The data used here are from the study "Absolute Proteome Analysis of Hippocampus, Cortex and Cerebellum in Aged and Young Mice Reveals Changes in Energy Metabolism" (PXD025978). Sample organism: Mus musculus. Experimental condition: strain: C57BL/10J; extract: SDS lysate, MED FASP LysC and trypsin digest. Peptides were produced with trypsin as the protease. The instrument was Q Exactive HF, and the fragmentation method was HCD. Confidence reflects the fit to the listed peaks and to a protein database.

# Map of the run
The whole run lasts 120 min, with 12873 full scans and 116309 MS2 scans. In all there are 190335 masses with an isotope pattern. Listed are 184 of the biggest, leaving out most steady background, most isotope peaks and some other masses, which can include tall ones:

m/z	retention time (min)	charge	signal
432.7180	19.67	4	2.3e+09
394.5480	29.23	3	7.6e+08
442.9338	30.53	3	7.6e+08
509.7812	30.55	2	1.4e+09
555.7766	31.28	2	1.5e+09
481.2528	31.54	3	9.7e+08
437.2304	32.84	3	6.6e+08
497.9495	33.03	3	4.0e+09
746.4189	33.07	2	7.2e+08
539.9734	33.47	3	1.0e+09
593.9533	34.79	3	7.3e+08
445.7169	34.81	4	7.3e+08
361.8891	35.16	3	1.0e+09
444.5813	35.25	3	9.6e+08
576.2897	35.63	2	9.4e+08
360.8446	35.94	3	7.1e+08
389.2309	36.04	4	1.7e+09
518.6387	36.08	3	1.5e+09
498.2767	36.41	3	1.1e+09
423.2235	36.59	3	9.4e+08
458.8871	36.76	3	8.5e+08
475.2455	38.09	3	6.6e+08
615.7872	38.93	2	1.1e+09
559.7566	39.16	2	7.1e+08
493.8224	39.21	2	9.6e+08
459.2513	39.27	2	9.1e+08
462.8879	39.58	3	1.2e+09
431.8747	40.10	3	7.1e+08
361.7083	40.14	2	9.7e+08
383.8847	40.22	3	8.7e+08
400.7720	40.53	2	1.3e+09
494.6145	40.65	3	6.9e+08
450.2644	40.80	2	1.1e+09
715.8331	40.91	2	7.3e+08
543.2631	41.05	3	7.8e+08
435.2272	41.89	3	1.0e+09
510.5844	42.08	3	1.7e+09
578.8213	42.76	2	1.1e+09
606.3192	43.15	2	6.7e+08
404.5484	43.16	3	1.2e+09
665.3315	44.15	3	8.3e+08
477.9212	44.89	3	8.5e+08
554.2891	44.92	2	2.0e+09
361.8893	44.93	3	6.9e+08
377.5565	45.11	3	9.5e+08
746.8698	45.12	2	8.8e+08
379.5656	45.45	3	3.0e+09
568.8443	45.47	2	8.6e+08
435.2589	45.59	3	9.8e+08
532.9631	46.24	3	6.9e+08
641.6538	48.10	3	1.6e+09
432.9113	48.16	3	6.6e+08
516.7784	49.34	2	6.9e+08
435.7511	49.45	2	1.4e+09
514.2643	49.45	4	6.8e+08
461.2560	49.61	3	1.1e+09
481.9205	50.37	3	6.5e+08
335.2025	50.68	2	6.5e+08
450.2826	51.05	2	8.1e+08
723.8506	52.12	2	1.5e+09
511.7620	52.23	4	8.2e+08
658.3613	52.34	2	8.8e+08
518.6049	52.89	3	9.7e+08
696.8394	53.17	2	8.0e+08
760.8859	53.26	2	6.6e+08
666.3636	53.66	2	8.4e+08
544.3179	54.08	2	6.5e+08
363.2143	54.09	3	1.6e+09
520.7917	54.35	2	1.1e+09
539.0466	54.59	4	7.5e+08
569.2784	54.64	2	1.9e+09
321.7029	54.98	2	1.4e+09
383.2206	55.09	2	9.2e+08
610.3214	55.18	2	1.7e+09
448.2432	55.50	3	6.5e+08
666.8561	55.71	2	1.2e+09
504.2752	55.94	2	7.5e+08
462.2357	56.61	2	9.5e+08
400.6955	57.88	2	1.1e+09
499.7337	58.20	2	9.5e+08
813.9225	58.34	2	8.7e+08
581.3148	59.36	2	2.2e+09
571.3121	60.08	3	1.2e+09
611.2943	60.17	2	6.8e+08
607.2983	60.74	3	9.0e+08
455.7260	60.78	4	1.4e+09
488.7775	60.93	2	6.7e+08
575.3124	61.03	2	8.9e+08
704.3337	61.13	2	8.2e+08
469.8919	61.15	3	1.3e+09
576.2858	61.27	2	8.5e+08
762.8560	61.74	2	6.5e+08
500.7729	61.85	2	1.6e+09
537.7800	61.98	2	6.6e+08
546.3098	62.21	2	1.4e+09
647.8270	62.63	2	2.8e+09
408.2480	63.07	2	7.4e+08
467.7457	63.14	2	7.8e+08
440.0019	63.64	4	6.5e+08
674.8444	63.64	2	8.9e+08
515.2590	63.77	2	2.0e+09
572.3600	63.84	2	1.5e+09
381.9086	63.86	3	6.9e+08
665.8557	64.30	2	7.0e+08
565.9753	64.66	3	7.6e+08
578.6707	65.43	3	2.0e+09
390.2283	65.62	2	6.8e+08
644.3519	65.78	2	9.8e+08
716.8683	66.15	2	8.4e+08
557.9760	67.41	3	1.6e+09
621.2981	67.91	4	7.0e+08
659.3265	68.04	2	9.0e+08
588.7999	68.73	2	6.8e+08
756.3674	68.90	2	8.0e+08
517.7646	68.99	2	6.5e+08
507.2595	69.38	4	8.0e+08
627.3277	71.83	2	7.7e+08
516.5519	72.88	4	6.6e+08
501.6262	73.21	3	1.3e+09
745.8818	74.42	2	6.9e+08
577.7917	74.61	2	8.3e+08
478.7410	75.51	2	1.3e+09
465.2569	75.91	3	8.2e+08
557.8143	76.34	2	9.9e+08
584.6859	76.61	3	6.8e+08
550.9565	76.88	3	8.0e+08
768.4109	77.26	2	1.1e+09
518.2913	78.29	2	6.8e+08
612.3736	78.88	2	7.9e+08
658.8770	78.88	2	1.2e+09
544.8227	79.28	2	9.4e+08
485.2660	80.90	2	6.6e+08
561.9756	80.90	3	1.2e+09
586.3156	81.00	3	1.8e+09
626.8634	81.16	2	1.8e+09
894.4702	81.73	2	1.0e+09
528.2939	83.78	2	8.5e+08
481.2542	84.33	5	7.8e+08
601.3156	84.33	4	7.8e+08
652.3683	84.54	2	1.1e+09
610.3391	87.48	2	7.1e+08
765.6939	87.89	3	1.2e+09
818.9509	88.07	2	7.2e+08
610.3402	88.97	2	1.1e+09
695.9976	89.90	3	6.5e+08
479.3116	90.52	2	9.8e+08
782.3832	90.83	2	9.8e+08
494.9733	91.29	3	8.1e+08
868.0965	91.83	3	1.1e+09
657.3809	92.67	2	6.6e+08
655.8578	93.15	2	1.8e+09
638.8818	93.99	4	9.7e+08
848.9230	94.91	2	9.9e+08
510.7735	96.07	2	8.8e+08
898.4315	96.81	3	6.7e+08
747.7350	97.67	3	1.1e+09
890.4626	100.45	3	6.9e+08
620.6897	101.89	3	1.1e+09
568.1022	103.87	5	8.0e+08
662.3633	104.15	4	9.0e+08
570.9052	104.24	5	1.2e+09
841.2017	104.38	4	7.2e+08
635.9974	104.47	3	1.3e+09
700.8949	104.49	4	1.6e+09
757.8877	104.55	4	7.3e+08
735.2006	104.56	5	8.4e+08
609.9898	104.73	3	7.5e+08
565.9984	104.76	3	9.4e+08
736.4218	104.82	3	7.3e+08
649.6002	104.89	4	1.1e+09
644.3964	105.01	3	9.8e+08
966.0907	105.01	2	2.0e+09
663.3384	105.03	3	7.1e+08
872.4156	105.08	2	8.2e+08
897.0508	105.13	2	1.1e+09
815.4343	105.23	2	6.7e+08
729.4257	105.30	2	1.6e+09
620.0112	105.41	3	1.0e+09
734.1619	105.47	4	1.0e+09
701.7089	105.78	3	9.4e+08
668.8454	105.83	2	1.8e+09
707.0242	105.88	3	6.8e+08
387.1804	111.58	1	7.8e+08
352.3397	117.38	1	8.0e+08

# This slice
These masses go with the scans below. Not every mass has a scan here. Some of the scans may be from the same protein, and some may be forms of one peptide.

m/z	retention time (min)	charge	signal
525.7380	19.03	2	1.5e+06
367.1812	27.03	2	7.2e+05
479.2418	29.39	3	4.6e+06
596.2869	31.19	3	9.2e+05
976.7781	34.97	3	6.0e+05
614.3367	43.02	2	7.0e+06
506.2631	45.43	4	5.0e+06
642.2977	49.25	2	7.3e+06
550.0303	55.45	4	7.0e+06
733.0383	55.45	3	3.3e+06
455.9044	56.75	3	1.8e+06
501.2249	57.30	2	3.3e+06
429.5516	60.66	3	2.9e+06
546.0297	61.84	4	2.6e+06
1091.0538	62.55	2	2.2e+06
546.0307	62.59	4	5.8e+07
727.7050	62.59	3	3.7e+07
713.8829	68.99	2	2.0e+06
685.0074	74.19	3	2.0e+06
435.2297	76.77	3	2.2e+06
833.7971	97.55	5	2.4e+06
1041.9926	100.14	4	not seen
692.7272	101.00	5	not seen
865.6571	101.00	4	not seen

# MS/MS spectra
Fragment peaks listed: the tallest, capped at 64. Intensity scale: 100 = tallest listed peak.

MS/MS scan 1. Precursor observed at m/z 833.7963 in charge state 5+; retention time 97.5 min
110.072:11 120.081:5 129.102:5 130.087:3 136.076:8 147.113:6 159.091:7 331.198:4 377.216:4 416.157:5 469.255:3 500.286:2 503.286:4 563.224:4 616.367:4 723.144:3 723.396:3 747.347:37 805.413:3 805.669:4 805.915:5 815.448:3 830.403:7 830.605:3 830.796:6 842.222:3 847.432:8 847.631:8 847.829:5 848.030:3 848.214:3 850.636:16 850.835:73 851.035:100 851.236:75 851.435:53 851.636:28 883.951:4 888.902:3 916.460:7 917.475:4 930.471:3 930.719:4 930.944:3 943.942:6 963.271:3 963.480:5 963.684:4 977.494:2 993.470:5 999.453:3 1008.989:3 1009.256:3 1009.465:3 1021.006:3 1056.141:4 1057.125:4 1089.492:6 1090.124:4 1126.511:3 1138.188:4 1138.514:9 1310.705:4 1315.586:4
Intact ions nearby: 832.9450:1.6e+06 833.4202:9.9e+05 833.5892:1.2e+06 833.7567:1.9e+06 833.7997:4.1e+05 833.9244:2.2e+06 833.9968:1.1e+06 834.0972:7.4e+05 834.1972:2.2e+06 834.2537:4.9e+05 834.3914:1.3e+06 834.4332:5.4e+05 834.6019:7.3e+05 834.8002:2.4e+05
Assigned peaks: 147.113 (y1) | 331.198 (y3) | 503.286 (y5) | 616.367 (y6) | 377.216 (y7++) | 500.286 (y9++) | 1008.989 (y18++) | 943.942 (b16++) | 993.470 (b17++) | 1126.511 (b19++) | 1056.141 (b27+++) | 1138.188 (b29+++) | 129.102 (y1-H2O) | 130.087 (y1-NH3) | 830.403 (precursor-NH3^5) | 110.072 (H immonium) | 120.081 (F immonium) | 136.076 (Y immonium) | 830.605 (precursor-NH3^5 isotope) | 1138.514 (b29+++ isotope)
First choice: EGVRTYGFRSPQETYDVYCYVDHLDGDVFHITAPSK, probability 0.90
From: Versican core protein (Vcan, Q62059)

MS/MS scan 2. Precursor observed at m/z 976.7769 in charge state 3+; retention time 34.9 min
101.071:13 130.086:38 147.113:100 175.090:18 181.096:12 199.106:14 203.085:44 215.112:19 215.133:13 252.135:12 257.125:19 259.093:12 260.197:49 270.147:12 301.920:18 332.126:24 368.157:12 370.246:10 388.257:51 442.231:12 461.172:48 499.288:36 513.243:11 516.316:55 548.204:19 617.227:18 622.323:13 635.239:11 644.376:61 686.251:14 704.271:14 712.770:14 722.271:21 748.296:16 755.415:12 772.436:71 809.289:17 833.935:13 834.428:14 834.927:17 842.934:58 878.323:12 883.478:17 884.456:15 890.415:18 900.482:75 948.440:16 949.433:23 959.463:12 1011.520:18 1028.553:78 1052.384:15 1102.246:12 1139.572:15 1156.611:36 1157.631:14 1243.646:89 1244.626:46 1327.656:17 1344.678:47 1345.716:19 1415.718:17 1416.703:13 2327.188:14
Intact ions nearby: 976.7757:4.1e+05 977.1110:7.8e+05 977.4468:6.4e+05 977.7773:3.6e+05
Assigned peaks: 147.113 (y1) | 260.197 (y2) | 388.257 (y3) | 516.316 (y4) | 644.376 (y5) | 772.436 (y6) | 900.482 (y7) | 1028.553 (y8) | 1156.611 (y9) | 1243.646 (y10) | 622.323 (y10++) | 1344.678 (y11) | 1415.718 (y12) | 842.934 (y15++) | 203.085 (b2) | 332.126 (b3) | 461.172 (b4) | 548.204 (b5) | 635.239 (b6) | 722.271 (b7) | 809.289 (b8) | 130.086 (y1-NH3) | 370.246 (y3-H2O) | 499.288 (y4-NH3) | 755.415 (y6-NH3) | 883.478 (y7-NH3) | 442.231 (y7-NH3++) | 1011.520 (y8-NH3) | 1139.572 (y9-NH3) | 1327.656 (y11-NH3) | 833.935 (y15-H2O++) | 834.428 (y15-NH3++) | 617.227 (b6-H2O) | 878.323 (b9-H2O) | 1052.384 (b11-H2O) | 175.090 (a2) | 181.096 (int. PT-H2O) | 199.106 (int. PT) | 252.135 (int. PTA-H2O) | 257.125 (int. QQ) | 259.093 (int. EE) | 270.147 (int. PTA) | 513.243 (int. QQQQ) | 101.071 (Q immonium) | 834.927 (y15-NH3++ isotope)
First choice: MAEESSSSSSSSSPTAATSQQQQQQQLK, probability 0.99
From: Cullin-4B (Cul4b, A2A432)

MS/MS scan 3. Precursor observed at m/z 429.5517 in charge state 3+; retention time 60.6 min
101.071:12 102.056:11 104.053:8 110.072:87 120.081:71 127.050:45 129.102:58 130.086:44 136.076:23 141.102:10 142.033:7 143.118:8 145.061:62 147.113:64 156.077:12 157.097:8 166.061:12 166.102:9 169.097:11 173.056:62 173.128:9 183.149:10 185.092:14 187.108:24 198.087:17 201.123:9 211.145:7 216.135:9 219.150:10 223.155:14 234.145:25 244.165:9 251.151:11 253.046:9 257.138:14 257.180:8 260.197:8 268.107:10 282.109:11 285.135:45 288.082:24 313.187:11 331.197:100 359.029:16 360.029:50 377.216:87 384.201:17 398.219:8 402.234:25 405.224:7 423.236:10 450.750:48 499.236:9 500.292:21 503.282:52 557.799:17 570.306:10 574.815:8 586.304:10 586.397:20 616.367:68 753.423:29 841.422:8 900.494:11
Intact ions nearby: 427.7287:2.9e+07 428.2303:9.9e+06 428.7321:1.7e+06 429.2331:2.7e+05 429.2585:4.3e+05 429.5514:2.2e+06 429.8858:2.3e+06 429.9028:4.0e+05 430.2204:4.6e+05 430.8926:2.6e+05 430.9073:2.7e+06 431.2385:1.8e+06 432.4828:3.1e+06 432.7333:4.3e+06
Against scan 1, this peptide measures about 2878.31 Da lighter. Recurring here: that scan's y1, y3, y5, y6 and y7++.
Assigned peaks: 147.113 (y1) | 234.145 (y2) | 331.197 (y3) | 166.102 (y3++) | 402.234 (y4) | 503.282 (y5) | 616.367 (y6) | 753.423 (y7) | 377.216 (y7++) | 900.494 (y8) | 450.750 (y8++) | 557.799 (y10++) | 586.304 (y11++) | 173.056 (b2) | 288.082 (b3) | 129.102 (y1-H2O) | 130.086 (y1-NH3) | 216.135 (y2-H2O) | 313.187 (y3-H2O) | 157.097 (y3-H2O++) | 145.061 (a2) | 141.102 (int. AP-CO) | 169.097 (int. AP) | 185.092 (int. PS) | 223.155 (int. HI-CO) | 251.151 (int. HI) | 257.138 (int. FH-CO) | 285.135 (int. FH) | 384.201 (int. VFH) | 398.219 (int. FHI) | 423.236 (int. HITA) | 110.072 (H immonium) | 120.081 (F immonium)
First choice: DGDVFHITAPSK, probability 0.99
From: Versican core protein (Vcan, Q62059)

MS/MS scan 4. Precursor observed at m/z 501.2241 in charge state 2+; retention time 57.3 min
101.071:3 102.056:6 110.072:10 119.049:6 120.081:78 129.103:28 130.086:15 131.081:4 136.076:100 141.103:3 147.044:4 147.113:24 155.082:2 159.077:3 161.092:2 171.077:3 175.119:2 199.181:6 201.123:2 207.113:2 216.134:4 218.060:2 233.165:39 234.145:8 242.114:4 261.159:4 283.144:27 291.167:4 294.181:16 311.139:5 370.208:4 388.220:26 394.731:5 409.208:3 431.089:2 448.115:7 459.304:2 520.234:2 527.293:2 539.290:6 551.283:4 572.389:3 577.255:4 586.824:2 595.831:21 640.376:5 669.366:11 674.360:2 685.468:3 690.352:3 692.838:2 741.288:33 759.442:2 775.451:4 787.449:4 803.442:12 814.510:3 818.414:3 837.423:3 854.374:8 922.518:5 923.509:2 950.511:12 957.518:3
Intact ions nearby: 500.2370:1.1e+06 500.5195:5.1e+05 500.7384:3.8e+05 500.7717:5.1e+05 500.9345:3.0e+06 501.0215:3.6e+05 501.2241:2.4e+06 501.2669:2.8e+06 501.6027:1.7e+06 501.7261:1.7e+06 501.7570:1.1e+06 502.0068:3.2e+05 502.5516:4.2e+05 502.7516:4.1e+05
Assigned peaks: 147.113 (y1) | 294.181 (y2) | 409.208 (y3) | 741.288 (y6) | 854.374 (y7) | 261.159 (b2) | 129.103 (y1-H2O) | 130.086 (y1-NH3) | 233.165 (a2) | 448.115 (int. CNDD) | 120.081 (F immonium)
First choice: FICNDDFK, probability 0.99
From: Cullin-4B (Cul4b, A2A432)
Probably co-isolated: YFIQREIYPGSK (3+, m/z 500.93): 234.145 (y2) | 291.167 (y3) | 311.139 (b2) | 388.220 (y4) | 551.283 (y5) | 837.423 (b6) | 950.511 (b7)

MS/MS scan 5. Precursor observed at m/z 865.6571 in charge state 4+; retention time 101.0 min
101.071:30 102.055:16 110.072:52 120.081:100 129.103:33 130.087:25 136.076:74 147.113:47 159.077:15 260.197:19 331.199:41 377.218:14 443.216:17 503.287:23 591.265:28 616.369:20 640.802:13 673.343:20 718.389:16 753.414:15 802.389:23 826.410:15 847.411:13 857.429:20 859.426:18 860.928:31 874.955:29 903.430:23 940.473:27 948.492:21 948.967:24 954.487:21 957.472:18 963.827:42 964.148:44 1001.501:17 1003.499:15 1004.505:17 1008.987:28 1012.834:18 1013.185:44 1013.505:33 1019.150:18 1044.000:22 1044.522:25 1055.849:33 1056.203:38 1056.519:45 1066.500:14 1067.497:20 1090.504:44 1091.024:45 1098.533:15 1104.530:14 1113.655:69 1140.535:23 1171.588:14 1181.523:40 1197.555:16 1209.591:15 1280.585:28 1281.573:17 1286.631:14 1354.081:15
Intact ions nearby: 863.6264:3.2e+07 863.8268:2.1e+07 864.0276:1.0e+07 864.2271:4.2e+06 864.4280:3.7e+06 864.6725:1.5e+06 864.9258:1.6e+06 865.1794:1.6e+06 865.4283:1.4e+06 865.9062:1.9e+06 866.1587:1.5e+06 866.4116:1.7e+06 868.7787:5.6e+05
Against scan 1, this peptide measures about 705.35 Da lighter. The peaks in common include scan 1's y1, y3, y5, y6, y7++ and y18++. Moved by the same mass, divided by the ion's charge: that scan's b16++ to 591.265 (b10++ here), b17++ to 640.802 (b11++ here).
Assigned peaks: 147.113 (y1) | 331.199 (y3) | 503.287 (y5) | 616.369 (y6) | 753.414 (y7) | 377.218 (y7++) | 1171.588 (y11) | 1286.631 (y12) | 826.410 (y15++) | 957.472 (y17++) | 1008.987 (y18++) | 1090.504 (y19++) | 1197.555 (y21++) | 673.343 (b6) | 802.389 (b7) | 903.430 (b8) | 1066.500 (b9) | 1181.523 (b10) | 591.265 (b10++) | 1280.585 (b11) | 640.802 (b11++) | 1354.081 (b23++) | 129.103 (y1-H2O) | 130.087 (y1-NH3) | 948.967 (y17-NH3++) | 443.216 (b8-H2O++) | 101.071 (Q immonium) | 102.055 (E immonium) | 110.072 (H immonium) | 120.081 (F immonium) | 136.076 (Y immonium)
First choice: GFRSPQETYDVYCYVDHLDGDVFHITAPSK, probability 0.99
From: Versican core protein (Vcan, Q62059)

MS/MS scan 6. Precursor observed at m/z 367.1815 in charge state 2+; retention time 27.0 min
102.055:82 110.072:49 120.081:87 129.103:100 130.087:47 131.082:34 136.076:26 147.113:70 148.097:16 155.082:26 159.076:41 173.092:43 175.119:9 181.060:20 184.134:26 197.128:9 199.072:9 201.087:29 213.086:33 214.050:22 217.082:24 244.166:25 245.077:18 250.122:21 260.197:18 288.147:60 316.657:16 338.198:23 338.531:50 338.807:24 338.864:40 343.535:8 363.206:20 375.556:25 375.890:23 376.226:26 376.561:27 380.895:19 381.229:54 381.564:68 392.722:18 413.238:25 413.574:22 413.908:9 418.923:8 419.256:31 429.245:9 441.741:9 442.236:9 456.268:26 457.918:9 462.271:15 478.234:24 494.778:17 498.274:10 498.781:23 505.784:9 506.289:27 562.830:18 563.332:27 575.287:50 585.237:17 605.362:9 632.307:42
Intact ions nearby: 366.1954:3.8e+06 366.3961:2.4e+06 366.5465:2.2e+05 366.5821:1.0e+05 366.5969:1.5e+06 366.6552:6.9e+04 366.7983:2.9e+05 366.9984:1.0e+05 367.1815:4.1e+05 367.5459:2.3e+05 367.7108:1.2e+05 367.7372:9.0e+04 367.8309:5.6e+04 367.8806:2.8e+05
Assigned peaks: 147.113 (y1) | 250.122 (y2) | 363.206 (y3) | 478.234 (y4) | 575.287 (y5) | 288.147 (y5++) | 632.307 (y6) | 316.657 (y6++) | 159.076 (b2) | 129.103 (y1-H2O) | 130.087 (y1-NH3) | 131.082 (a2)
First choice: TGPDLCK, probability 0.99
From: a variant or close relative of Versican core protein (Vcan, Q62059)

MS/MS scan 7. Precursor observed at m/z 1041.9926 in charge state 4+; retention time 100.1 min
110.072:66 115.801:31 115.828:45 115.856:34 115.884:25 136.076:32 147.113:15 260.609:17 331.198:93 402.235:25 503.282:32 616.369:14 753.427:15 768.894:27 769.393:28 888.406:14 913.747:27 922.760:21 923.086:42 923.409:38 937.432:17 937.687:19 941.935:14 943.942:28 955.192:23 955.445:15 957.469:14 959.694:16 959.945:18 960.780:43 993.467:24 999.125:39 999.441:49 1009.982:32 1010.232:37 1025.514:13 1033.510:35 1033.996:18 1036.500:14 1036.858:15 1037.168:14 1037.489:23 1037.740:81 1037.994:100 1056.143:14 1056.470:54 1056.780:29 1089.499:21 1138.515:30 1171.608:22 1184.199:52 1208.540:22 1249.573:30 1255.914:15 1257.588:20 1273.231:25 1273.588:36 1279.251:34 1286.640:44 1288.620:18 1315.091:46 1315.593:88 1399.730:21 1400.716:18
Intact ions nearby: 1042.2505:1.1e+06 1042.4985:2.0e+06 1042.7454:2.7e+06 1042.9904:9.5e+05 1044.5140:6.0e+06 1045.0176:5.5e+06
Same neutral mass as scan 1, at another charge, but 3 min later. The peaks in common include that scan's b16++, b17++, b27+++, y1, y3, y5 and y6.
Assigned peaks: 147.113 (y1) | 331.198 (y3) | 402.235 (y4) | 503.282 (y5) | 616.369 (y6) | 753.427 (y7) | 1171.608 (y11) | 1286.640 (y12) | 1399.730 (y13) | 768.894 (y14++) | 957.469 (y17++) | 943.942 (b16++) | 993.467 (b17++) | 1257.588 (b21++) | 1315.091 (b22++) | 922.760 (b23+++) | 1056.143 (b27+++) | 1037.489 (precursor-H2O++++) | 1037.740 (precursor-NH3++++) | 110.072 (H immonium) | 136.076 (Y immonium) | 769.393 (y14++ isotope) | 923.086 (b23+++ isotope) | 1037.994 (precursor-NH3++++ isotope) | 1315.593 (b22++ isotope)
First choice: EGVRTYGFRSPQETYDVYCYVDHLDGDVFHITAPSK, probability 0.90
From: Versican core protein (Vcan, Q62059)

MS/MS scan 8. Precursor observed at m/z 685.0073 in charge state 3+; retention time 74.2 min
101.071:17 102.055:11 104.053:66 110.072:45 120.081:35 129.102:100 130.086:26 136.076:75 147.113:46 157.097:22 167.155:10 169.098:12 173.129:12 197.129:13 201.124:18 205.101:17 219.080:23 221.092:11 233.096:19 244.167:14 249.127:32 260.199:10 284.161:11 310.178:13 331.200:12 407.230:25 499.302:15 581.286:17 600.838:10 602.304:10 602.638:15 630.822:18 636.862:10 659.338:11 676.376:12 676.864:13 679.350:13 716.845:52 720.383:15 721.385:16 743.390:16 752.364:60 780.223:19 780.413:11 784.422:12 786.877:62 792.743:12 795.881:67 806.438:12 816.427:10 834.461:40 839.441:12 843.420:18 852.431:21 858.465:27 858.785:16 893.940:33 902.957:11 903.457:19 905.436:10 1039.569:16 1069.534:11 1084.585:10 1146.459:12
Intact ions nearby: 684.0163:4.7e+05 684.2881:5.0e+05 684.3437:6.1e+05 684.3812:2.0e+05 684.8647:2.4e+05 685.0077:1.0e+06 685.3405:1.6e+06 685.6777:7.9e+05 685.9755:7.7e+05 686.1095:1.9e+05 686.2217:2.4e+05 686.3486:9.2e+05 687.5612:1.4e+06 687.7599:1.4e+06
Assigned peaks: 249.127 (y2) | 499.302 (b5) | 834.461 (b8) | 581.286 (b11++) | 630.822 (b12++) | 659.338 (b13++) | 716.845 (b14++) | 752.364 (b15++) | 795.881 (b16++) | 852.431 (b17++) | 902.957 (b18++) | 786.877 (b16-H2O++) | 843.420 (b17-H2O++) | 893.940 (b18-H2O++) | 284.161 (int. SVP) | 104.053 (M immonium) | 110.072 (H immonium) | 903.457 (b18++ isotope)
First choice: GRVSVPTHPDDVGDASLTMV, probability 0.99
From: Versican core protein (Vcan, Q62059)

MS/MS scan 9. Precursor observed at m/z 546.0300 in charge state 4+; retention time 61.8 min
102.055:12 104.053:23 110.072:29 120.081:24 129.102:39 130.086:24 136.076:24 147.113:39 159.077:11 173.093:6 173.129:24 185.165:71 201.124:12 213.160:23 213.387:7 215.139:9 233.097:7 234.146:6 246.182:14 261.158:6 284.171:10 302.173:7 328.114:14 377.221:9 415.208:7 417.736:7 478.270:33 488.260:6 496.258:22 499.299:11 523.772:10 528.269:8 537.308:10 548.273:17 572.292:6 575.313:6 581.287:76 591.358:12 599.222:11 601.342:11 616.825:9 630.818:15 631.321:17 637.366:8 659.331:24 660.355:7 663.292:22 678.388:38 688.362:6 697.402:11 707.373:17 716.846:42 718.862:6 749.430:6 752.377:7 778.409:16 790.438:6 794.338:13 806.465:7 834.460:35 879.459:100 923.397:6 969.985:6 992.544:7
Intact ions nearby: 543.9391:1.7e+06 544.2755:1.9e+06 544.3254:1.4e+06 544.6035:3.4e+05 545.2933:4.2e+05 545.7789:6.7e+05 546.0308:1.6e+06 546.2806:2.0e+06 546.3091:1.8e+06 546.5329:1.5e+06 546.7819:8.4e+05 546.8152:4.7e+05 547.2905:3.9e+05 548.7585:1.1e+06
Relative to scan 8, this peptide measures about 128.09 Da heavier. Recurring here: scan 8's b5, b8, b11++, b12++, b13++ and b14++. Shifted by that mass: scan 8's y2 to 377.221 (y3 here).
Assigned peaks: 147.113 (y1) | 246.182 (y2) | 377.221 (y3) | 478.270 (y4) | 591.358 (y5) | 678.388 (y6) | 749.430 (y7) | 499.299 (b5) | 697.402 (b7) | 834.460 (b8) | 417.736 (b8++) | 523.772 (b10++) | 581.287 (b11++) | 630.818 (b12++) | 659.331 (b13++) | 716.846 (b14++) | 129.102 (y1-H2O) | 130.086 (y1-NH3) | 806.465 (a8) | 159.077 (int. AS) | 173.129 (int. SL-CO) | 201.124 (int. SL) | 215.139 (int. LT) | 233.097 (int. TM) | 302.173 (int. SLT) | 328.114 (int. PDD) | 104.053 (M immonium) | 110.072 (H immonium) | 631.321 (b12++ isotope)
First choice: GRVSVPTHPDDVGDASLTMVK, probability 0.99
From: Versican core protein (Vcan, Q62059)
Probably co-isolated: VITAFNEGLK (2+, m/z 546.31): 213.160 (b2) | 707.373 (y6) | 778.409 (y7) | 879.459 (y8) | 992.544 (y9)

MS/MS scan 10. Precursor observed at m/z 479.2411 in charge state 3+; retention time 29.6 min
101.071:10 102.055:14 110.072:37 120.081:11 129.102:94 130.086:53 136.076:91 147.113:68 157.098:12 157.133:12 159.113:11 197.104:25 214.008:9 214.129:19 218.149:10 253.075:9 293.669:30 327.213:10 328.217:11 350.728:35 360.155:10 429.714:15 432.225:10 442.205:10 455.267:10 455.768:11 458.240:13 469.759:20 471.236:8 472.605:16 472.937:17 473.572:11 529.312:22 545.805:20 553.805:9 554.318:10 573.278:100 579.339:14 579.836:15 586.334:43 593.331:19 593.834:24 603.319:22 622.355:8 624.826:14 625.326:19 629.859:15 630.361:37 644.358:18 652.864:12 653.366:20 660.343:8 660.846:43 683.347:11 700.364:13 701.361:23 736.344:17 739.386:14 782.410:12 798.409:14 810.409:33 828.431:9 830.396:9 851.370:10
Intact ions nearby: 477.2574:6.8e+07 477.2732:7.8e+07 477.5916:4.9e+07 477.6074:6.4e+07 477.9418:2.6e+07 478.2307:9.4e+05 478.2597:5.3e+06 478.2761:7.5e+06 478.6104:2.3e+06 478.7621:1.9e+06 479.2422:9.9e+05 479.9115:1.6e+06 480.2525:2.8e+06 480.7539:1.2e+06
Assigned peaks: 147.113 (y1) | 529.312 (y4) | 586.334 (y5) | 293.669 (y5++) | 700.364 (y6) | 432.225 (y7++) | 214.129 (b2) | 573.278 (b5) | 736.344 (b6) | 129.102 (y1-H2O) | 130.086 (y1-NH3) | 683.347 (y6-NH3) | 197.104 (b2-NH3) | 360.155 (b6-NH3++) | 473.572 (precursor-NH3+++) | 102.055 (E immonium) | 120.081 (F immonium) | 136.076 (Y immonium)
First choice: GRPFDYNGPREK, probability 0.99
From: Protein disulfide-isomerase A4 (Pdia4, P08003)

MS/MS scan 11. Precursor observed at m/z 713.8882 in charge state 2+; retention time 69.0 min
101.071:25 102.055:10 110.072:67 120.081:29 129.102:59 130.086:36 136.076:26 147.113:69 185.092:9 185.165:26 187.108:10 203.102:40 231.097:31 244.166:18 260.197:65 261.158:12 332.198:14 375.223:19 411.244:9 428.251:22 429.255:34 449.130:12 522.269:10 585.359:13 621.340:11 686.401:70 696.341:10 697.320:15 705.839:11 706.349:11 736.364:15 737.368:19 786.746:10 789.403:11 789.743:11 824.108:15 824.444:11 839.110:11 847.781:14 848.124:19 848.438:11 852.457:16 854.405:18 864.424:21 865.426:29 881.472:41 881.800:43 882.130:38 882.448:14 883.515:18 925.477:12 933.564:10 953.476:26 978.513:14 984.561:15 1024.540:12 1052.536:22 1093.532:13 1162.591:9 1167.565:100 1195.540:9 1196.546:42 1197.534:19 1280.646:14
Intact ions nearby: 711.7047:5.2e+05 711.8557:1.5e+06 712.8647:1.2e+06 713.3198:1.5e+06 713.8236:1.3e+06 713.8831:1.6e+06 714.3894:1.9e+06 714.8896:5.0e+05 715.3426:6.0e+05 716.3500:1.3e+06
Assigned peaks: 147.113 (y1) | 260.197 (y2) | 375.223 (y3) | 696.341 (b6) | 854.405 (b8) | 953.476 (b9) | 1052.536 (b10) | 1167.565 (b11) | 1280.646 (b12) | 129.102 (y1-H2O) | 130.086 (y1-NH3) | 925.477 (a9) | 1024.540 (a10) | 101.071 (Q immonium) | 102.055 (E immonium)
First choice: [Gln->pyro-Glu]-QLERGEASVVDLK, probability 0.60 / anything else, probability 0.40
From: Dual specificity calcium/calmodulin-dependent 3',5'-cyclic nucleotide phosphodiesterase 1C (Pde1c, Q64338), if the peptide is right
Probably co-isolated: TECDIQDVEFAR (2+, m/z 713.32): 231.097 (b2) | 522.269 (y4) | 621.340 (y5) | 736.364 (y6) | 864.424 (y7) | 1195.540 (y10)

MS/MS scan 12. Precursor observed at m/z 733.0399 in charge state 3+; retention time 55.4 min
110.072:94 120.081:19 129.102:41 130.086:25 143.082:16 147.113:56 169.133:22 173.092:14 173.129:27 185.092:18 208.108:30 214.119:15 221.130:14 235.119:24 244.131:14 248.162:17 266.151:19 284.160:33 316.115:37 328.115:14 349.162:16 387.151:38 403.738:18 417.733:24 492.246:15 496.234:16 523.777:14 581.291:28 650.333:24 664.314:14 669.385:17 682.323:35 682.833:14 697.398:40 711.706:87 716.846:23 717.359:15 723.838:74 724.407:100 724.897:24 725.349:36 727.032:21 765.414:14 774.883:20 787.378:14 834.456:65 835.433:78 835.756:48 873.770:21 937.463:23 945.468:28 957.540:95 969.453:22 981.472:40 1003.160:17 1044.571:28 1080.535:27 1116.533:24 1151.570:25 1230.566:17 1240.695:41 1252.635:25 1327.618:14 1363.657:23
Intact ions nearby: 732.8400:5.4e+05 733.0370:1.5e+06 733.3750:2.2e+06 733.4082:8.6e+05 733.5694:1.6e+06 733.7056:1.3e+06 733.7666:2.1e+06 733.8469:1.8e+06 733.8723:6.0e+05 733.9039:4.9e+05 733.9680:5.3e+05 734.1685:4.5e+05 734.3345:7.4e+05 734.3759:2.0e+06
Compared with scan 9, this peptide measures about 16.01 Da heavier. The peaks in common include scan 9's b7, b8, b8++, b10++, b11++, b14++ and y1.
Assigned peaks: 147.113 (y1) | 765.414 (y7) | 937.463 (y9) | 1151.570 (y11) | 1363.657 (y13) | 682.323 (y13++) | 697.398 (b7) | 834.456 (b8) | 417.733 (b8++) | 523.777 (b10++) | 581.291 (b11++) | 716.846 (b14++) | 129.102 (y1-H2O) | 130.086 (y1-NH3) | 650.333 (b13-H2O++) | 787.378 (b16-NH3++) | 711.706 (precursor-CH4SO+++) | 727.032 (precursor-H2O+++) | 266.151 (int. SVP-H2O) | 284.160 (int. SVP) | 328.115 (int. PDD) | 387.151 (int. DDVG) | 110.072 (H immonium)
First choice: GRVSVPTHPDDVGDASLTM[Oxidation]VK, probability 0.90
From: Versican core protein (Vcan, Q62059)

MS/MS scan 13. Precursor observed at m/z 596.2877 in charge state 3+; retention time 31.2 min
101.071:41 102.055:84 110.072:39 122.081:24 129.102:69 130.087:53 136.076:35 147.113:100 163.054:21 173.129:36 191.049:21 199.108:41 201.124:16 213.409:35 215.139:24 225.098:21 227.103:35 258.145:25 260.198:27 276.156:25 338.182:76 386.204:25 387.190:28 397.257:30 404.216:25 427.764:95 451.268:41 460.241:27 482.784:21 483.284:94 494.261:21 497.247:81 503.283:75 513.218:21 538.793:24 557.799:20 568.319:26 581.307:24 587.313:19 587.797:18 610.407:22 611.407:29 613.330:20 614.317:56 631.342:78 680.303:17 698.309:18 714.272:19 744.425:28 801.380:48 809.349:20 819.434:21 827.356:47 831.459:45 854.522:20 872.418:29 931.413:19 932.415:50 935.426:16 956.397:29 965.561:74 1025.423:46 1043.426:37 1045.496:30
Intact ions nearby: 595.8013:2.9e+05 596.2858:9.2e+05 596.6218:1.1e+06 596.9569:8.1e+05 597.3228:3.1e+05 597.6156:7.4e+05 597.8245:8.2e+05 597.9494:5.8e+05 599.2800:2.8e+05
Assigned peaks: 147.113 (y1) | 276.156 (y2) | 404.216 (y3) | 503.283 (y4) | 631.342 (y5) | 744.425 (y6) | 831.459 (y7) | 698.309 (b7) | 827.356 (b8) | 956.397 (b9) | 1043.426 (b10) | 129.102 (y1-H2O) | 130.087 (y1-NH3) | 258.145 (y2-H2O) | 386.204 (y3-H2O) | 387.190 (y3-NH3) | 613.330 (y5-H2O) | 614.317 (y5-NH3) | 680.303 (b7-H2O) | 809.349 (b8-H2O) | 1025.423 (b10-H2O) | 513.218 (b10-H2O++) | 215.139 (a2) | 101.071 (Q immonium) | 102.055 (E immonium) | 110.072 (H immonium)
First choice: LESHGSSEESLQVQEK, probability 0.99
From: Versican core protein (Vcan, Q62059)

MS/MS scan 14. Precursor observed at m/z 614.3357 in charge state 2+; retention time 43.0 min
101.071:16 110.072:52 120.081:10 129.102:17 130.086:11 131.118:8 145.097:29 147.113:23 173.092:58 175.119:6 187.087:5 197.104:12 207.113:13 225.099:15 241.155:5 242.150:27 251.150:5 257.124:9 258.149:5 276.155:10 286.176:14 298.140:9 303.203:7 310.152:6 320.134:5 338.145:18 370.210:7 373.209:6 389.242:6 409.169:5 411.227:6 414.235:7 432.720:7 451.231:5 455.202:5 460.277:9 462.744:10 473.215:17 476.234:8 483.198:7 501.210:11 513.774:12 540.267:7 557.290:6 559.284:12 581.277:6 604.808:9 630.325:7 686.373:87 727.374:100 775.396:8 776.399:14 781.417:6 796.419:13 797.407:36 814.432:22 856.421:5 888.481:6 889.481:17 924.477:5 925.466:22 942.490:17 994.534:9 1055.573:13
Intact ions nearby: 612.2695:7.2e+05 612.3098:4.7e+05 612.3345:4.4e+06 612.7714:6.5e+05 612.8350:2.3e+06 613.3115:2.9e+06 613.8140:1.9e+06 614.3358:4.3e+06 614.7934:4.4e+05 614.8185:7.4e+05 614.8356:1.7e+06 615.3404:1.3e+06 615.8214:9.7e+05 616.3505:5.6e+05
Assigned peaks: 147.113 (y1) | 276.155 (y2) | 389.242 (y3) | 460.277 (y4) | 686.373 (y6) | 814.432 (y7) | 942.490 (y8) | 1055.573 (y9) | 173.092 (b2) | 286.176 (b3) | 414.235 (b4) | 129.102 (y1-H2O) | 130.086 (y1-NH3) | 796.419 (y7-H2O) | 797.407 (y7-NH3) | 924.477 (y8-H2O) | 925.466 (y8-NH3) | 462.744 (y8-H2O++) | 145.097 (a2) | 242.150 (int. LQ) | 257.124 (int. QQ) | 298.140 (int. PEA) | 370.210 (int. LQQ) | 411.227 (int. PEAI) | 540.267 (int. PEAIE) | 101.071 (Q immonium)
First choice: TALQQPEAIEK, probability 0.99
From: Dual specificity calcium/calmodulin-dependent 3',5'-cyclic nucleotide phosphodiesterase 1C (Pde1c, Q64338)

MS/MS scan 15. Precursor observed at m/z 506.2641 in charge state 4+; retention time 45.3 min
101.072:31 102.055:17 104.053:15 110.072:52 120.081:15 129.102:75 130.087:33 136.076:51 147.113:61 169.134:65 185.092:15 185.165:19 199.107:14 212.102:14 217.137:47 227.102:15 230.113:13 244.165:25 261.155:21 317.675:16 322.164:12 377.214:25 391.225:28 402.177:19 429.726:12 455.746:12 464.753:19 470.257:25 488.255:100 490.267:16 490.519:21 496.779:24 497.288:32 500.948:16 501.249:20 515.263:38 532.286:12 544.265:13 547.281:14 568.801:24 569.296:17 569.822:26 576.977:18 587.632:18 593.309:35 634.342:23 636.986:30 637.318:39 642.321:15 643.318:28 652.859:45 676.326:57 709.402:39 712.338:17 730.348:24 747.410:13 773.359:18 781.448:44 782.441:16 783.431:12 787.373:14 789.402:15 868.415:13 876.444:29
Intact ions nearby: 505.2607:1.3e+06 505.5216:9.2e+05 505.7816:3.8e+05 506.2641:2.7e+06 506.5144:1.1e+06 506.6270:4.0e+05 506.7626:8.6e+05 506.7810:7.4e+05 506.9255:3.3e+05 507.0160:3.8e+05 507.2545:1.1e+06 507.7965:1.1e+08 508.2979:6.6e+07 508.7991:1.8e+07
Assigned peaks: 147.113 (y1) | 261.155 (y2) | 497.288 (y4) | 634.342 (y5) | 317.675 (y5++) | 455.746 (y7++) | 568.801 (y9++) | 593.309 (y14+++) | 636.986 (y15+++) | 787.373 (b6) | 129.102 (y1-H2O) | 130.087 (y1-NH3) | 217.137 (a2) | 101.072 (Q immonium) | 102.055 (E immonium) | 104.053 (M immonium) | 110.072 (H immonium) | 136.076 (Y immonium) | 637.318 (y15+++ isotope)
First choice: LMQEREVPEYLHHVNK, probability 0.99
From: Cullin-4B (Cul4b, A2A432)

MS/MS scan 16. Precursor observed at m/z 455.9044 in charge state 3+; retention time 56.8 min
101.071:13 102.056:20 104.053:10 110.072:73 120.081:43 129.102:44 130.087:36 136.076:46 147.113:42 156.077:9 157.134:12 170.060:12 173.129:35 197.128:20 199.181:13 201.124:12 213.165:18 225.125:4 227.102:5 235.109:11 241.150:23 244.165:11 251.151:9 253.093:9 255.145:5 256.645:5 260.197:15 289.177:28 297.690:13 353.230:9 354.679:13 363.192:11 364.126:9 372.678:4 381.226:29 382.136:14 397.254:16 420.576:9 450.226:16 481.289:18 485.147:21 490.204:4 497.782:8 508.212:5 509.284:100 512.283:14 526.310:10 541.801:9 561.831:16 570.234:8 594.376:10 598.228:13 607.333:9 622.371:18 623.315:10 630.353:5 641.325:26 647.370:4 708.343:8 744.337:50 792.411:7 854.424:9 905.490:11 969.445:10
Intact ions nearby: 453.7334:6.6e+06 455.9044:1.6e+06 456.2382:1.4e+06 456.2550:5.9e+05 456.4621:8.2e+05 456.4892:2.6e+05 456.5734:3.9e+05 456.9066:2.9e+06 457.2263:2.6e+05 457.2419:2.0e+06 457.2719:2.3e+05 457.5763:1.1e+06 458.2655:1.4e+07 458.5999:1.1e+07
Assigned peaks: 147.113 (y1) | 260.197 (y2) | 397.254 (y3) | 512.283 (y4) | 256.645 (y4++) | 641.325 (y5) | 744.337 (y6) | 225.125 (b2) | 381.226 (b3) | 509.284 (b4) | 255.145 (b4++) | 622.371 (b5) | 363.192 (b6++) | 854.424 (b7) | 969.445 (b8) | 129.102 (y1-H2O) | 130.087 (y1-NH3) | 623.315 (y5-H2O) | 708.343 (b6-NH3) | 354.679 (b6-NH3++) | 197.128 (a2) | 353.230 (a3) | 481.289 (a4) | 594.376 (a5) | 450.226 (precursor-NH3+++) | 251.151 (int. HI) | 253.093 (int. DH) | 364.126 (int. EDH-H2O) | 382.136 (int. EDH) | 485.147 (int. CEDH) | 101.071 (Q immonium) | 102.056 (E immonium) | 110.072 (H immonium)
First choice: [Gln->pyro-Glu]-QLRQICEDHIK, probability 0.99
From: Cullin-4B (Cul4b, A2A432)

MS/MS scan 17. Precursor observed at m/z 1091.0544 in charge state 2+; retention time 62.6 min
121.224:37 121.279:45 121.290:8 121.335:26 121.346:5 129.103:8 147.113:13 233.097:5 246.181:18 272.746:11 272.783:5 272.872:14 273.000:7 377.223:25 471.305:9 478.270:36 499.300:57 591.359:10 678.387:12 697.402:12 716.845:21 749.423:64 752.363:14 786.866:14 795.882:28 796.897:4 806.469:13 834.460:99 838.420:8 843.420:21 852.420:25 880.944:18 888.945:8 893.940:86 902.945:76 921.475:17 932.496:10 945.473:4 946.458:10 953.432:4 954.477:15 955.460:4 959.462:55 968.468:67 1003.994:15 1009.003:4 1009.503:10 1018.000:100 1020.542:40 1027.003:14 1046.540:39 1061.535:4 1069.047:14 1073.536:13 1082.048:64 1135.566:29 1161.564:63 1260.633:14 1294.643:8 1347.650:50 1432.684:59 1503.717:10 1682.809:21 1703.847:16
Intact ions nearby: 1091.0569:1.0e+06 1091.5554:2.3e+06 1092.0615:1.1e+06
The same neutral mass as scan 9, at another charge. Shared peaks include that scan's b14++, y1, y2, y3, y4, y5, y6 and y7.
Assigned peaks: 147.113 (y1) | 246.181 (y2) | 377.223 (y3) | 478.270 (y4) | 591.359 (y5) | 678.387 (y6) | 749.423 (y7) | 921.475 (y9) | 1020.542 (y10) | 1135.566 (y11) | 1347.650 (y13) | 1682.809 (y16) | 499.300 (b5) | 697.402 (b7) | 834.460 (b8) | 1046.540 (b10) | 1161.564 (b11) | 1260.633 (b12) | 1432.684 (b14) | 716.845 (b14++) | 1503.717 (b15) | 752.363 (b15++) | 795.882 (b16++) | 1703.847 (b17) | 852.420 (b17++) | 902.945 (b18++) | 968.468 (b19++) | 1018.000 (b20++) | 129.103 (y1-H2O) | 786.866 (b16-H2O++) | 843.420 (b17-H2O++) | 893.940 (b18-H2O++) | 959.462 (b19-H2O++) | 1009.003 (b20-H2O++) | 471.305 (a5) | 806.469 (a8) | 1082.048 (precursor-H2O++) | 233.097 (int. TM) | 1009.503 (b20-H2O++ isotope)
First choice: GRVSVPTHPDDVGDASLTMVK, probability 0.99
From: Versican core protein (Vcan, Q62059)

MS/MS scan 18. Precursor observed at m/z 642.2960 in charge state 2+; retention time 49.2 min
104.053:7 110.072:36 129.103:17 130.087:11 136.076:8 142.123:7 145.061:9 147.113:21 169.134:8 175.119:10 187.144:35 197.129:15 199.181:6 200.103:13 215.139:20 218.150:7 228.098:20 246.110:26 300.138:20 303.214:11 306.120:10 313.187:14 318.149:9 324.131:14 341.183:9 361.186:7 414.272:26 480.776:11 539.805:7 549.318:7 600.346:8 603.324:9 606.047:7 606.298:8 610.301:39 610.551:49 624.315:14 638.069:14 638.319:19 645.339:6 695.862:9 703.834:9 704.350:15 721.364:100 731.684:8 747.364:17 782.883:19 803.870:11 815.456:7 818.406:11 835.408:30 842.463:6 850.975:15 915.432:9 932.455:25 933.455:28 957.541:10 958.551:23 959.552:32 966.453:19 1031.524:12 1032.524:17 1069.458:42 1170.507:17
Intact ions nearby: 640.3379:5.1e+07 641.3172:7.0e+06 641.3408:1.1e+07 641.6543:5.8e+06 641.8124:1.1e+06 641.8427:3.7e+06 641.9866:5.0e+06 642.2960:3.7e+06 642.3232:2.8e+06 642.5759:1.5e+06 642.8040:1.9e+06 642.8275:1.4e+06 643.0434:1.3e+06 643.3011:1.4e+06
Assigned peaks: 175.119 (y1) | 624.315 (y5) | 721.364 (y6) | 361.186 (y6++) | 835.408 (y7) | 966.453 (y8) | 1069.458 (y9) | 1170.507 (y10) | 215.139 (b2) | 318.149 (b3) | 606.298 (y5-H2O) | 197.129 (b2-H2O) | 300.138 (b3-H2O) | 187.144 (a2) | 104.053 (M immonium) | 136.076 (Y immonium)
First choice: ITCMNPSAYQR, probability 0.99
From: Versican core protein (Vcan, Q62059)

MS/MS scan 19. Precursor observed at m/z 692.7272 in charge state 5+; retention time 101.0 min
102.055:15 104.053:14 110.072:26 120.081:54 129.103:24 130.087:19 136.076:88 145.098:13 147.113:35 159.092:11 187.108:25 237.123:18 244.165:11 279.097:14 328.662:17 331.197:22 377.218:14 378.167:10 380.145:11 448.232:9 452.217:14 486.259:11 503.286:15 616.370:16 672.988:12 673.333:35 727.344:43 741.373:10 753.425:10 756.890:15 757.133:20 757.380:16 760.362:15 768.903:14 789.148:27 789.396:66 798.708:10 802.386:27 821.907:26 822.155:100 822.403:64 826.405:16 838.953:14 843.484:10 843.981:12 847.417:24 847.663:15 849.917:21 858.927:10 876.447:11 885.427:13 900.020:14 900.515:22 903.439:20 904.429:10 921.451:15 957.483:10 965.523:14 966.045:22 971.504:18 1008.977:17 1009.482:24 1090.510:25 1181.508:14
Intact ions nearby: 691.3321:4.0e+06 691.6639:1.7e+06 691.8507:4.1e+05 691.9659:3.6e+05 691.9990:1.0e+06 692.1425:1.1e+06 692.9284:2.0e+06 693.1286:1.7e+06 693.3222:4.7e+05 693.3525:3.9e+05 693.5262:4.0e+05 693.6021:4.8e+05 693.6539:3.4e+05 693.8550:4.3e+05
Same neutral mass as scan 5, at another charge and at about the same time. Recurring here: that scan's y5, y6, y7, y7++, y15++, y17++, y18++ and y19++.
Assigned peaks: 147.113 (y1) | 331.197 (y3) | 503.286 (y5) | 616.370 (y6) | 753.425 (y7) | 377.218 (y7++) | 768.903 (y14++) | 826.405 (y15++) | 957.483 (y17++) | 1008.977 (y18++) | 672.988 (y18+++) | 1090.510 (y19++) | 727.344 (y19+++) | 760.362 (y20+++) | 798.708 (y21+++) | 448.232 (b4) | 673.333 (b6) | 802.386 (b7) | 903.439 (b8) | 452.217 (b8++) | 1181.508 (b10) | 129.103 (y1-H2O) | 130.087 (y1-NH3) | 486.259 (y5-NH3) | 328.662 (b6-NH3++) | 885.427 (b8-H2O) | 279.097 (int. YD) | 378.167 (int. YDV) | 380.145 (int. TYD) | 102.055 (E immonium) | 110.072 (H immonium) | 120.081 (F immonium) | 136.076 (Y immonium) | 1009.482 (y18++ isotope)
First choice: GFRSPQETYDVYCYVDHLDGDVFHITAPSK, probability 0.99
From: Versican core protein (Vcan, Q62059)

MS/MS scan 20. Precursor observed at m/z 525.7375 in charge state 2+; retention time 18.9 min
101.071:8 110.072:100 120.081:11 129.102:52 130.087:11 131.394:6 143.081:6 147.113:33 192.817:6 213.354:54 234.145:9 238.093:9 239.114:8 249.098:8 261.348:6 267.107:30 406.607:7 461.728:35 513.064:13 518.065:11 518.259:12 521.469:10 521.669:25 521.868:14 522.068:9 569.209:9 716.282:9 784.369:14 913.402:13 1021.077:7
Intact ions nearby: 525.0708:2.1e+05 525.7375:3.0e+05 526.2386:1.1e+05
Assigned peaks: 147.113 (y1) | 234.145 (y2) | 784.369 (y8) | 913.402 (y9) | 267.107 (b2) | 569.209 (b6) | 716.282 (b7) | 129.102 (y1-H2O) | 130.087 (y1-NH3) | 249.098 (b2-H2O) | 239.114 (a2) | 143.081 (int. AA) | 110.072 (H immonium) | 120.081 (F immonium)
First choice: HECGAAFTSK, probability 0.99
From: Cullin-4B (Cul4b, A2A432) (or a close relative)

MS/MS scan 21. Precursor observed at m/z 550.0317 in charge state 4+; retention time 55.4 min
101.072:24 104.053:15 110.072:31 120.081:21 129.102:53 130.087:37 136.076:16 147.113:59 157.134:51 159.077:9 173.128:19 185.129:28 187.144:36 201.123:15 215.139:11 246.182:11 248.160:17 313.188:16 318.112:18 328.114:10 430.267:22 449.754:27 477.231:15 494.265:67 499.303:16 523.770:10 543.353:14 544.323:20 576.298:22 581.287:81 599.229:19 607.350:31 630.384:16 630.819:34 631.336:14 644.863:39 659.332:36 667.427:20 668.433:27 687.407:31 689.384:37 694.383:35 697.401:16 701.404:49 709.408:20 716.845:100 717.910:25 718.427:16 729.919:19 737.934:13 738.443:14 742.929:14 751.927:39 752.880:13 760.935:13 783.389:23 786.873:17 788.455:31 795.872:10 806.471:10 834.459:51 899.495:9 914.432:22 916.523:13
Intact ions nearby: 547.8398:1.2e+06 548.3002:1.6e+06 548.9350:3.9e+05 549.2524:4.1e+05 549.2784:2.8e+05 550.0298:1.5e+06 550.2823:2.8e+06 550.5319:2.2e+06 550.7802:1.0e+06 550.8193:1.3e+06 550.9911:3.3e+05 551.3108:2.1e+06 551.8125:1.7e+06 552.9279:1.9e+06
The same neutral mass as scan 12, at another charge and at about the same time. The peaks in common include that scan's b7, b8, b10++, b11++, b14++ and y1.
Assigned peaks: 147.113 (y1) | 246.182 (y2) | 494.265 (y4) | 607.350 (y5) | 694.383 (y6) | 499.303 (b5) | 697.401 (b7) | 834.459 (b8) | 523.770 (b10++) | 581.287 (b11++) | 630.819 (b12++) | 659.332 (b13++) | 716.845 (b14++) | 795.872 (b16++) | 129.102 (y1-H2O) | 130.087 (y1-NH3) | 430.267 (y4-CH4SO) | 543.353 (y5-CH4SO) | 630.384 (y6-CH4SO) | 786.873 (b16-H2O++) | 159.077 (int. AS) | 173.128 (int. SL-CO) | 187.144 (int. LT-CO) | 201.123 (int. SL) | 215.139 (int. LT) | 328.114 (int. PDD) | 599.229 (int. PDDVGD) | 104.053 (M immonium) | 110.072 (H immonium)
First choice: GRVSVPTHPDDVGDASLTM[Oxidation]VK, probability 0.99
From: Versican core protein (Vcan, Q62059)
Probably co-isolated: ALQVLVDQSK (2+, m/z 550.82): 185.129 (b2) | 313.188 (b3) | 477.231 (y4) | 576.298 (y5) | 689.384 (y6) | 788.455 (y7)

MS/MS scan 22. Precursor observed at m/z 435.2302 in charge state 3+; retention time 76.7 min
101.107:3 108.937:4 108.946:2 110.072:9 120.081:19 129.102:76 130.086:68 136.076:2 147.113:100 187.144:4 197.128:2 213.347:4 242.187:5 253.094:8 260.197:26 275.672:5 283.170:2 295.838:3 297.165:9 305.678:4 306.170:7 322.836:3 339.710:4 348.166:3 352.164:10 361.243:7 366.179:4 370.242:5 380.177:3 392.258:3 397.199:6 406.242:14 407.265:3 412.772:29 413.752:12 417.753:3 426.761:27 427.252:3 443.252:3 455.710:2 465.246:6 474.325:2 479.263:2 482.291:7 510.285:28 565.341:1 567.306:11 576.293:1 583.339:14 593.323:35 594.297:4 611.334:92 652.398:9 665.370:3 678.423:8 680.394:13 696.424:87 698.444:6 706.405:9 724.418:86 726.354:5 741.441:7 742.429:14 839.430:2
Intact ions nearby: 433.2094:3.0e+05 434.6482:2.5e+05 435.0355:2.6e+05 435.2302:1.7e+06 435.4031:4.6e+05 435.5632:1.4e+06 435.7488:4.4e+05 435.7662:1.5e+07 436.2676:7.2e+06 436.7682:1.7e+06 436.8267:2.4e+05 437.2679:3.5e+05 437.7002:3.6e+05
Assigned peaks: 147.113 (y1) | 260.197 (y2) | 407.265 (y3) | 611.334 (y5) | 306.170 (y5++) | 726.354 (y6) | 839.430 (y7) | 352.164 (b3) | 465.246 (b4) | 129.102 (y1-H2O) | 130.086 (y1-NH3) | 242.187 (y2-H2O) | 593.323 (y5-H2O) | 594.297 (y5-NH3) | 297.165 (y5-H2O++) | 253.094 (int. DH) | 366.179 (int. DHI) | 443.252 (int. IIDT) | 479.263 (int. DHII) | 101.107 (K immonium) | 110.072 (H immonium) | 120.081 (F immonium)
First choice: VDHIIDTCFLK, probability 0.99
From: Cullin-4B (Cul4b, A2A432)

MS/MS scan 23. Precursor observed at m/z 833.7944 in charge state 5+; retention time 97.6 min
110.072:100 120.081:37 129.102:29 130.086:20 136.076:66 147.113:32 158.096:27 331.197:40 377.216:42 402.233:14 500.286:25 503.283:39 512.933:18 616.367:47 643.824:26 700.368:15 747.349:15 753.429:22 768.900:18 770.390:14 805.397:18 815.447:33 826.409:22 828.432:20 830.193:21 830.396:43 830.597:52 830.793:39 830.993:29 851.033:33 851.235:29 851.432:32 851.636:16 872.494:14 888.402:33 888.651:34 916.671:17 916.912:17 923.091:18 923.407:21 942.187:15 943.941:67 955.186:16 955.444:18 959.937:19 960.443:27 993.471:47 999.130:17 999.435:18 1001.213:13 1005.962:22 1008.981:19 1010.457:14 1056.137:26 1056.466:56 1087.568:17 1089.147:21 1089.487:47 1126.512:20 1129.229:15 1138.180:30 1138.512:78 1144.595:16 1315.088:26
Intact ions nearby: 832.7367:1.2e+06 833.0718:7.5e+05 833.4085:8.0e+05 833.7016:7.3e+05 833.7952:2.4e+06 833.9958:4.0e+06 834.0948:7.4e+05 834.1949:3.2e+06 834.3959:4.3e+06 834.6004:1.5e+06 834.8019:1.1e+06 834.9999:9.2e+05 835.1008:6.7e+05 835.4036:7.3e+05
The same neutral mass as scan 7, in a different charge state, but 3 min earlier. Recurring here: scan 7's b27+++, y1, y3, y4, y5, y6, y7 and y14++.
Assigned peaks: 147.113 (y1) | 331.197 (y3) | 402.233 (y4) | 503.283 (y5) | 616.367 (y6) | 753.429 (y7) | 377.216 (y7++) | 500.286 (y9++) | 643.824 (y12++) | 700.368 (y13++) | 768.900 (y14++) | 512.933 (y14+++) | 826.409 (y15++) | 1008.981 (y18++) | 943.941 (b16++) | 993.471 (b17++) | 1126.512 (b19++) | 1315.088 (b22++) | 960.443 (b24+++) | 1056.137 (b27+++) | 1089.147 (b28+++) | 1138.180 (b29+++) | 129.102 (y1-H2O) | 130.086 (y1-NH3) | 830.193 (precursor-H2O^5) | 830.396 (precursor-NH3^5) | 110.072 (H immonium) | 120.081 (F immonium) | 136.076 (Y immonium) | 830.597 (precursor-NH3^5 isotope) | 830.793 (precursor-NH3^5 2nd isotope) | 830.993 (precursor-NH3^5 3rd isotope) | 1056.466 (b27+++ isotope) | 1089.487 (b28+++ isotope) | 1138.512 (b29+++ isotope)
First choice: EGVRTYGFRSPQETYDVYCYVDHLDGDVFHITAPSK, probability 0.90
From: Versican core protein (Vcan, Q62059)

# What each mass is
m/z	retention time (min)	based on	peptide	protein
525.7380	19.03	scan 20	HECGAAFTSK	Cul4b (or a close relative)
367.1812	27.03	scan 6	TGPDLCK	a variant or close relative of Vcan
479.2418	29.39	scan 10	GRPFDYNGPREK	Pdia4
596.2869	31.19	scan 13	LESHGSSEESLQVQEK	Vcan
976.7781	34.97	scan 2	MAEESSSSSSSSSPTAATSQQQQQQQLK	Cul4b
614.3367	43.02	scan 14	TALQQPEAIEK	Pde1c
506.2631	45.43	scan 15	LMQEREVPEYLHHVNK	Cul4b
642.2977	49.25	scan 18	ITCMNPSAYQR	Vcan
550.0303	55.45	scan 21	GRVSVPTHPDDVGDASLTM[Oxidation]VK	Vcan
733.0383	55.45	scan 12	GRVSVPTHPDDVGDASLTM[Oxidation]VK	Vcan
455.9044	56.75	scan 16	[Gln->pyro-Glu]-QLRQICEDHIK	Cul4b
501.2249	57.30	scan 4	FICNDDFK	Cul4b
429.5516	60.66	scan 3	DGDVFHITAPSK	Vcan
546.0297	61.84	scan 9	GRVSVPTHPDDVGDASLTMVK	Vcan
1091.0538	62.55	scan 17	GRVSVPTHPDDVGDASLTMVK	Vcan
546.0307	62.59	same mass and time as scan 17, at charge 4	GRVSVPTHPDDVGDASLTMVK	Vcan
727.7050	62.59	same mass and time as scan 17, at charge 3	GRVSVPTHPDDVGDASLTMVK	Vcan
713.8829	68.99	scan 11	[Gln->pyro-Glu]-QLERGEASVVDLK (uncertain)	Pde1c, if the peptide is right
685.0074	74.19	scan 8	GRVSVPTHPDDVGDASLTMV	Vcan
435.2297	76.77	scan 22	VDHIIDTCFLK	Cul4b
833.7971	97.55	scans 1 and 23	EGVRTYGFRSPQETYDVYCYVDHLDGDVFHITAPSK	Vcan
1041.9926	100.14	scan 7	EGVRTYGFRSPQETYDVYCYVDHLDGDVFHITAPSK	Vcan
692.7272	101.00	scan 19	GFRSPQETYDVYCYVDHLDGDVFHITAPSK	Vcan
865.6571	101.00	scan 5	GFRSPQETYDVYCYVDHLDGDVFHITAPSK	Vcan

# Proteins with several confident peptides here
- Scans 1, 3, 5, 6, 7, 8, 9, 12, 13, 17, 18, 19, 21 and 23: 8 peptides of Versican core protein (Vcan, Q62059) or of its close relatives.
- Scans 2, 4, 15, 16, 20 and 22: 6 peptides of Cullin-4B (Cul4b, A2A432). These scans cover residues 188-215, 316-326, 461-476, 583-593, 692-701 and 865-872 of its 970 residues. 1 of the peptides could also come from a close relative.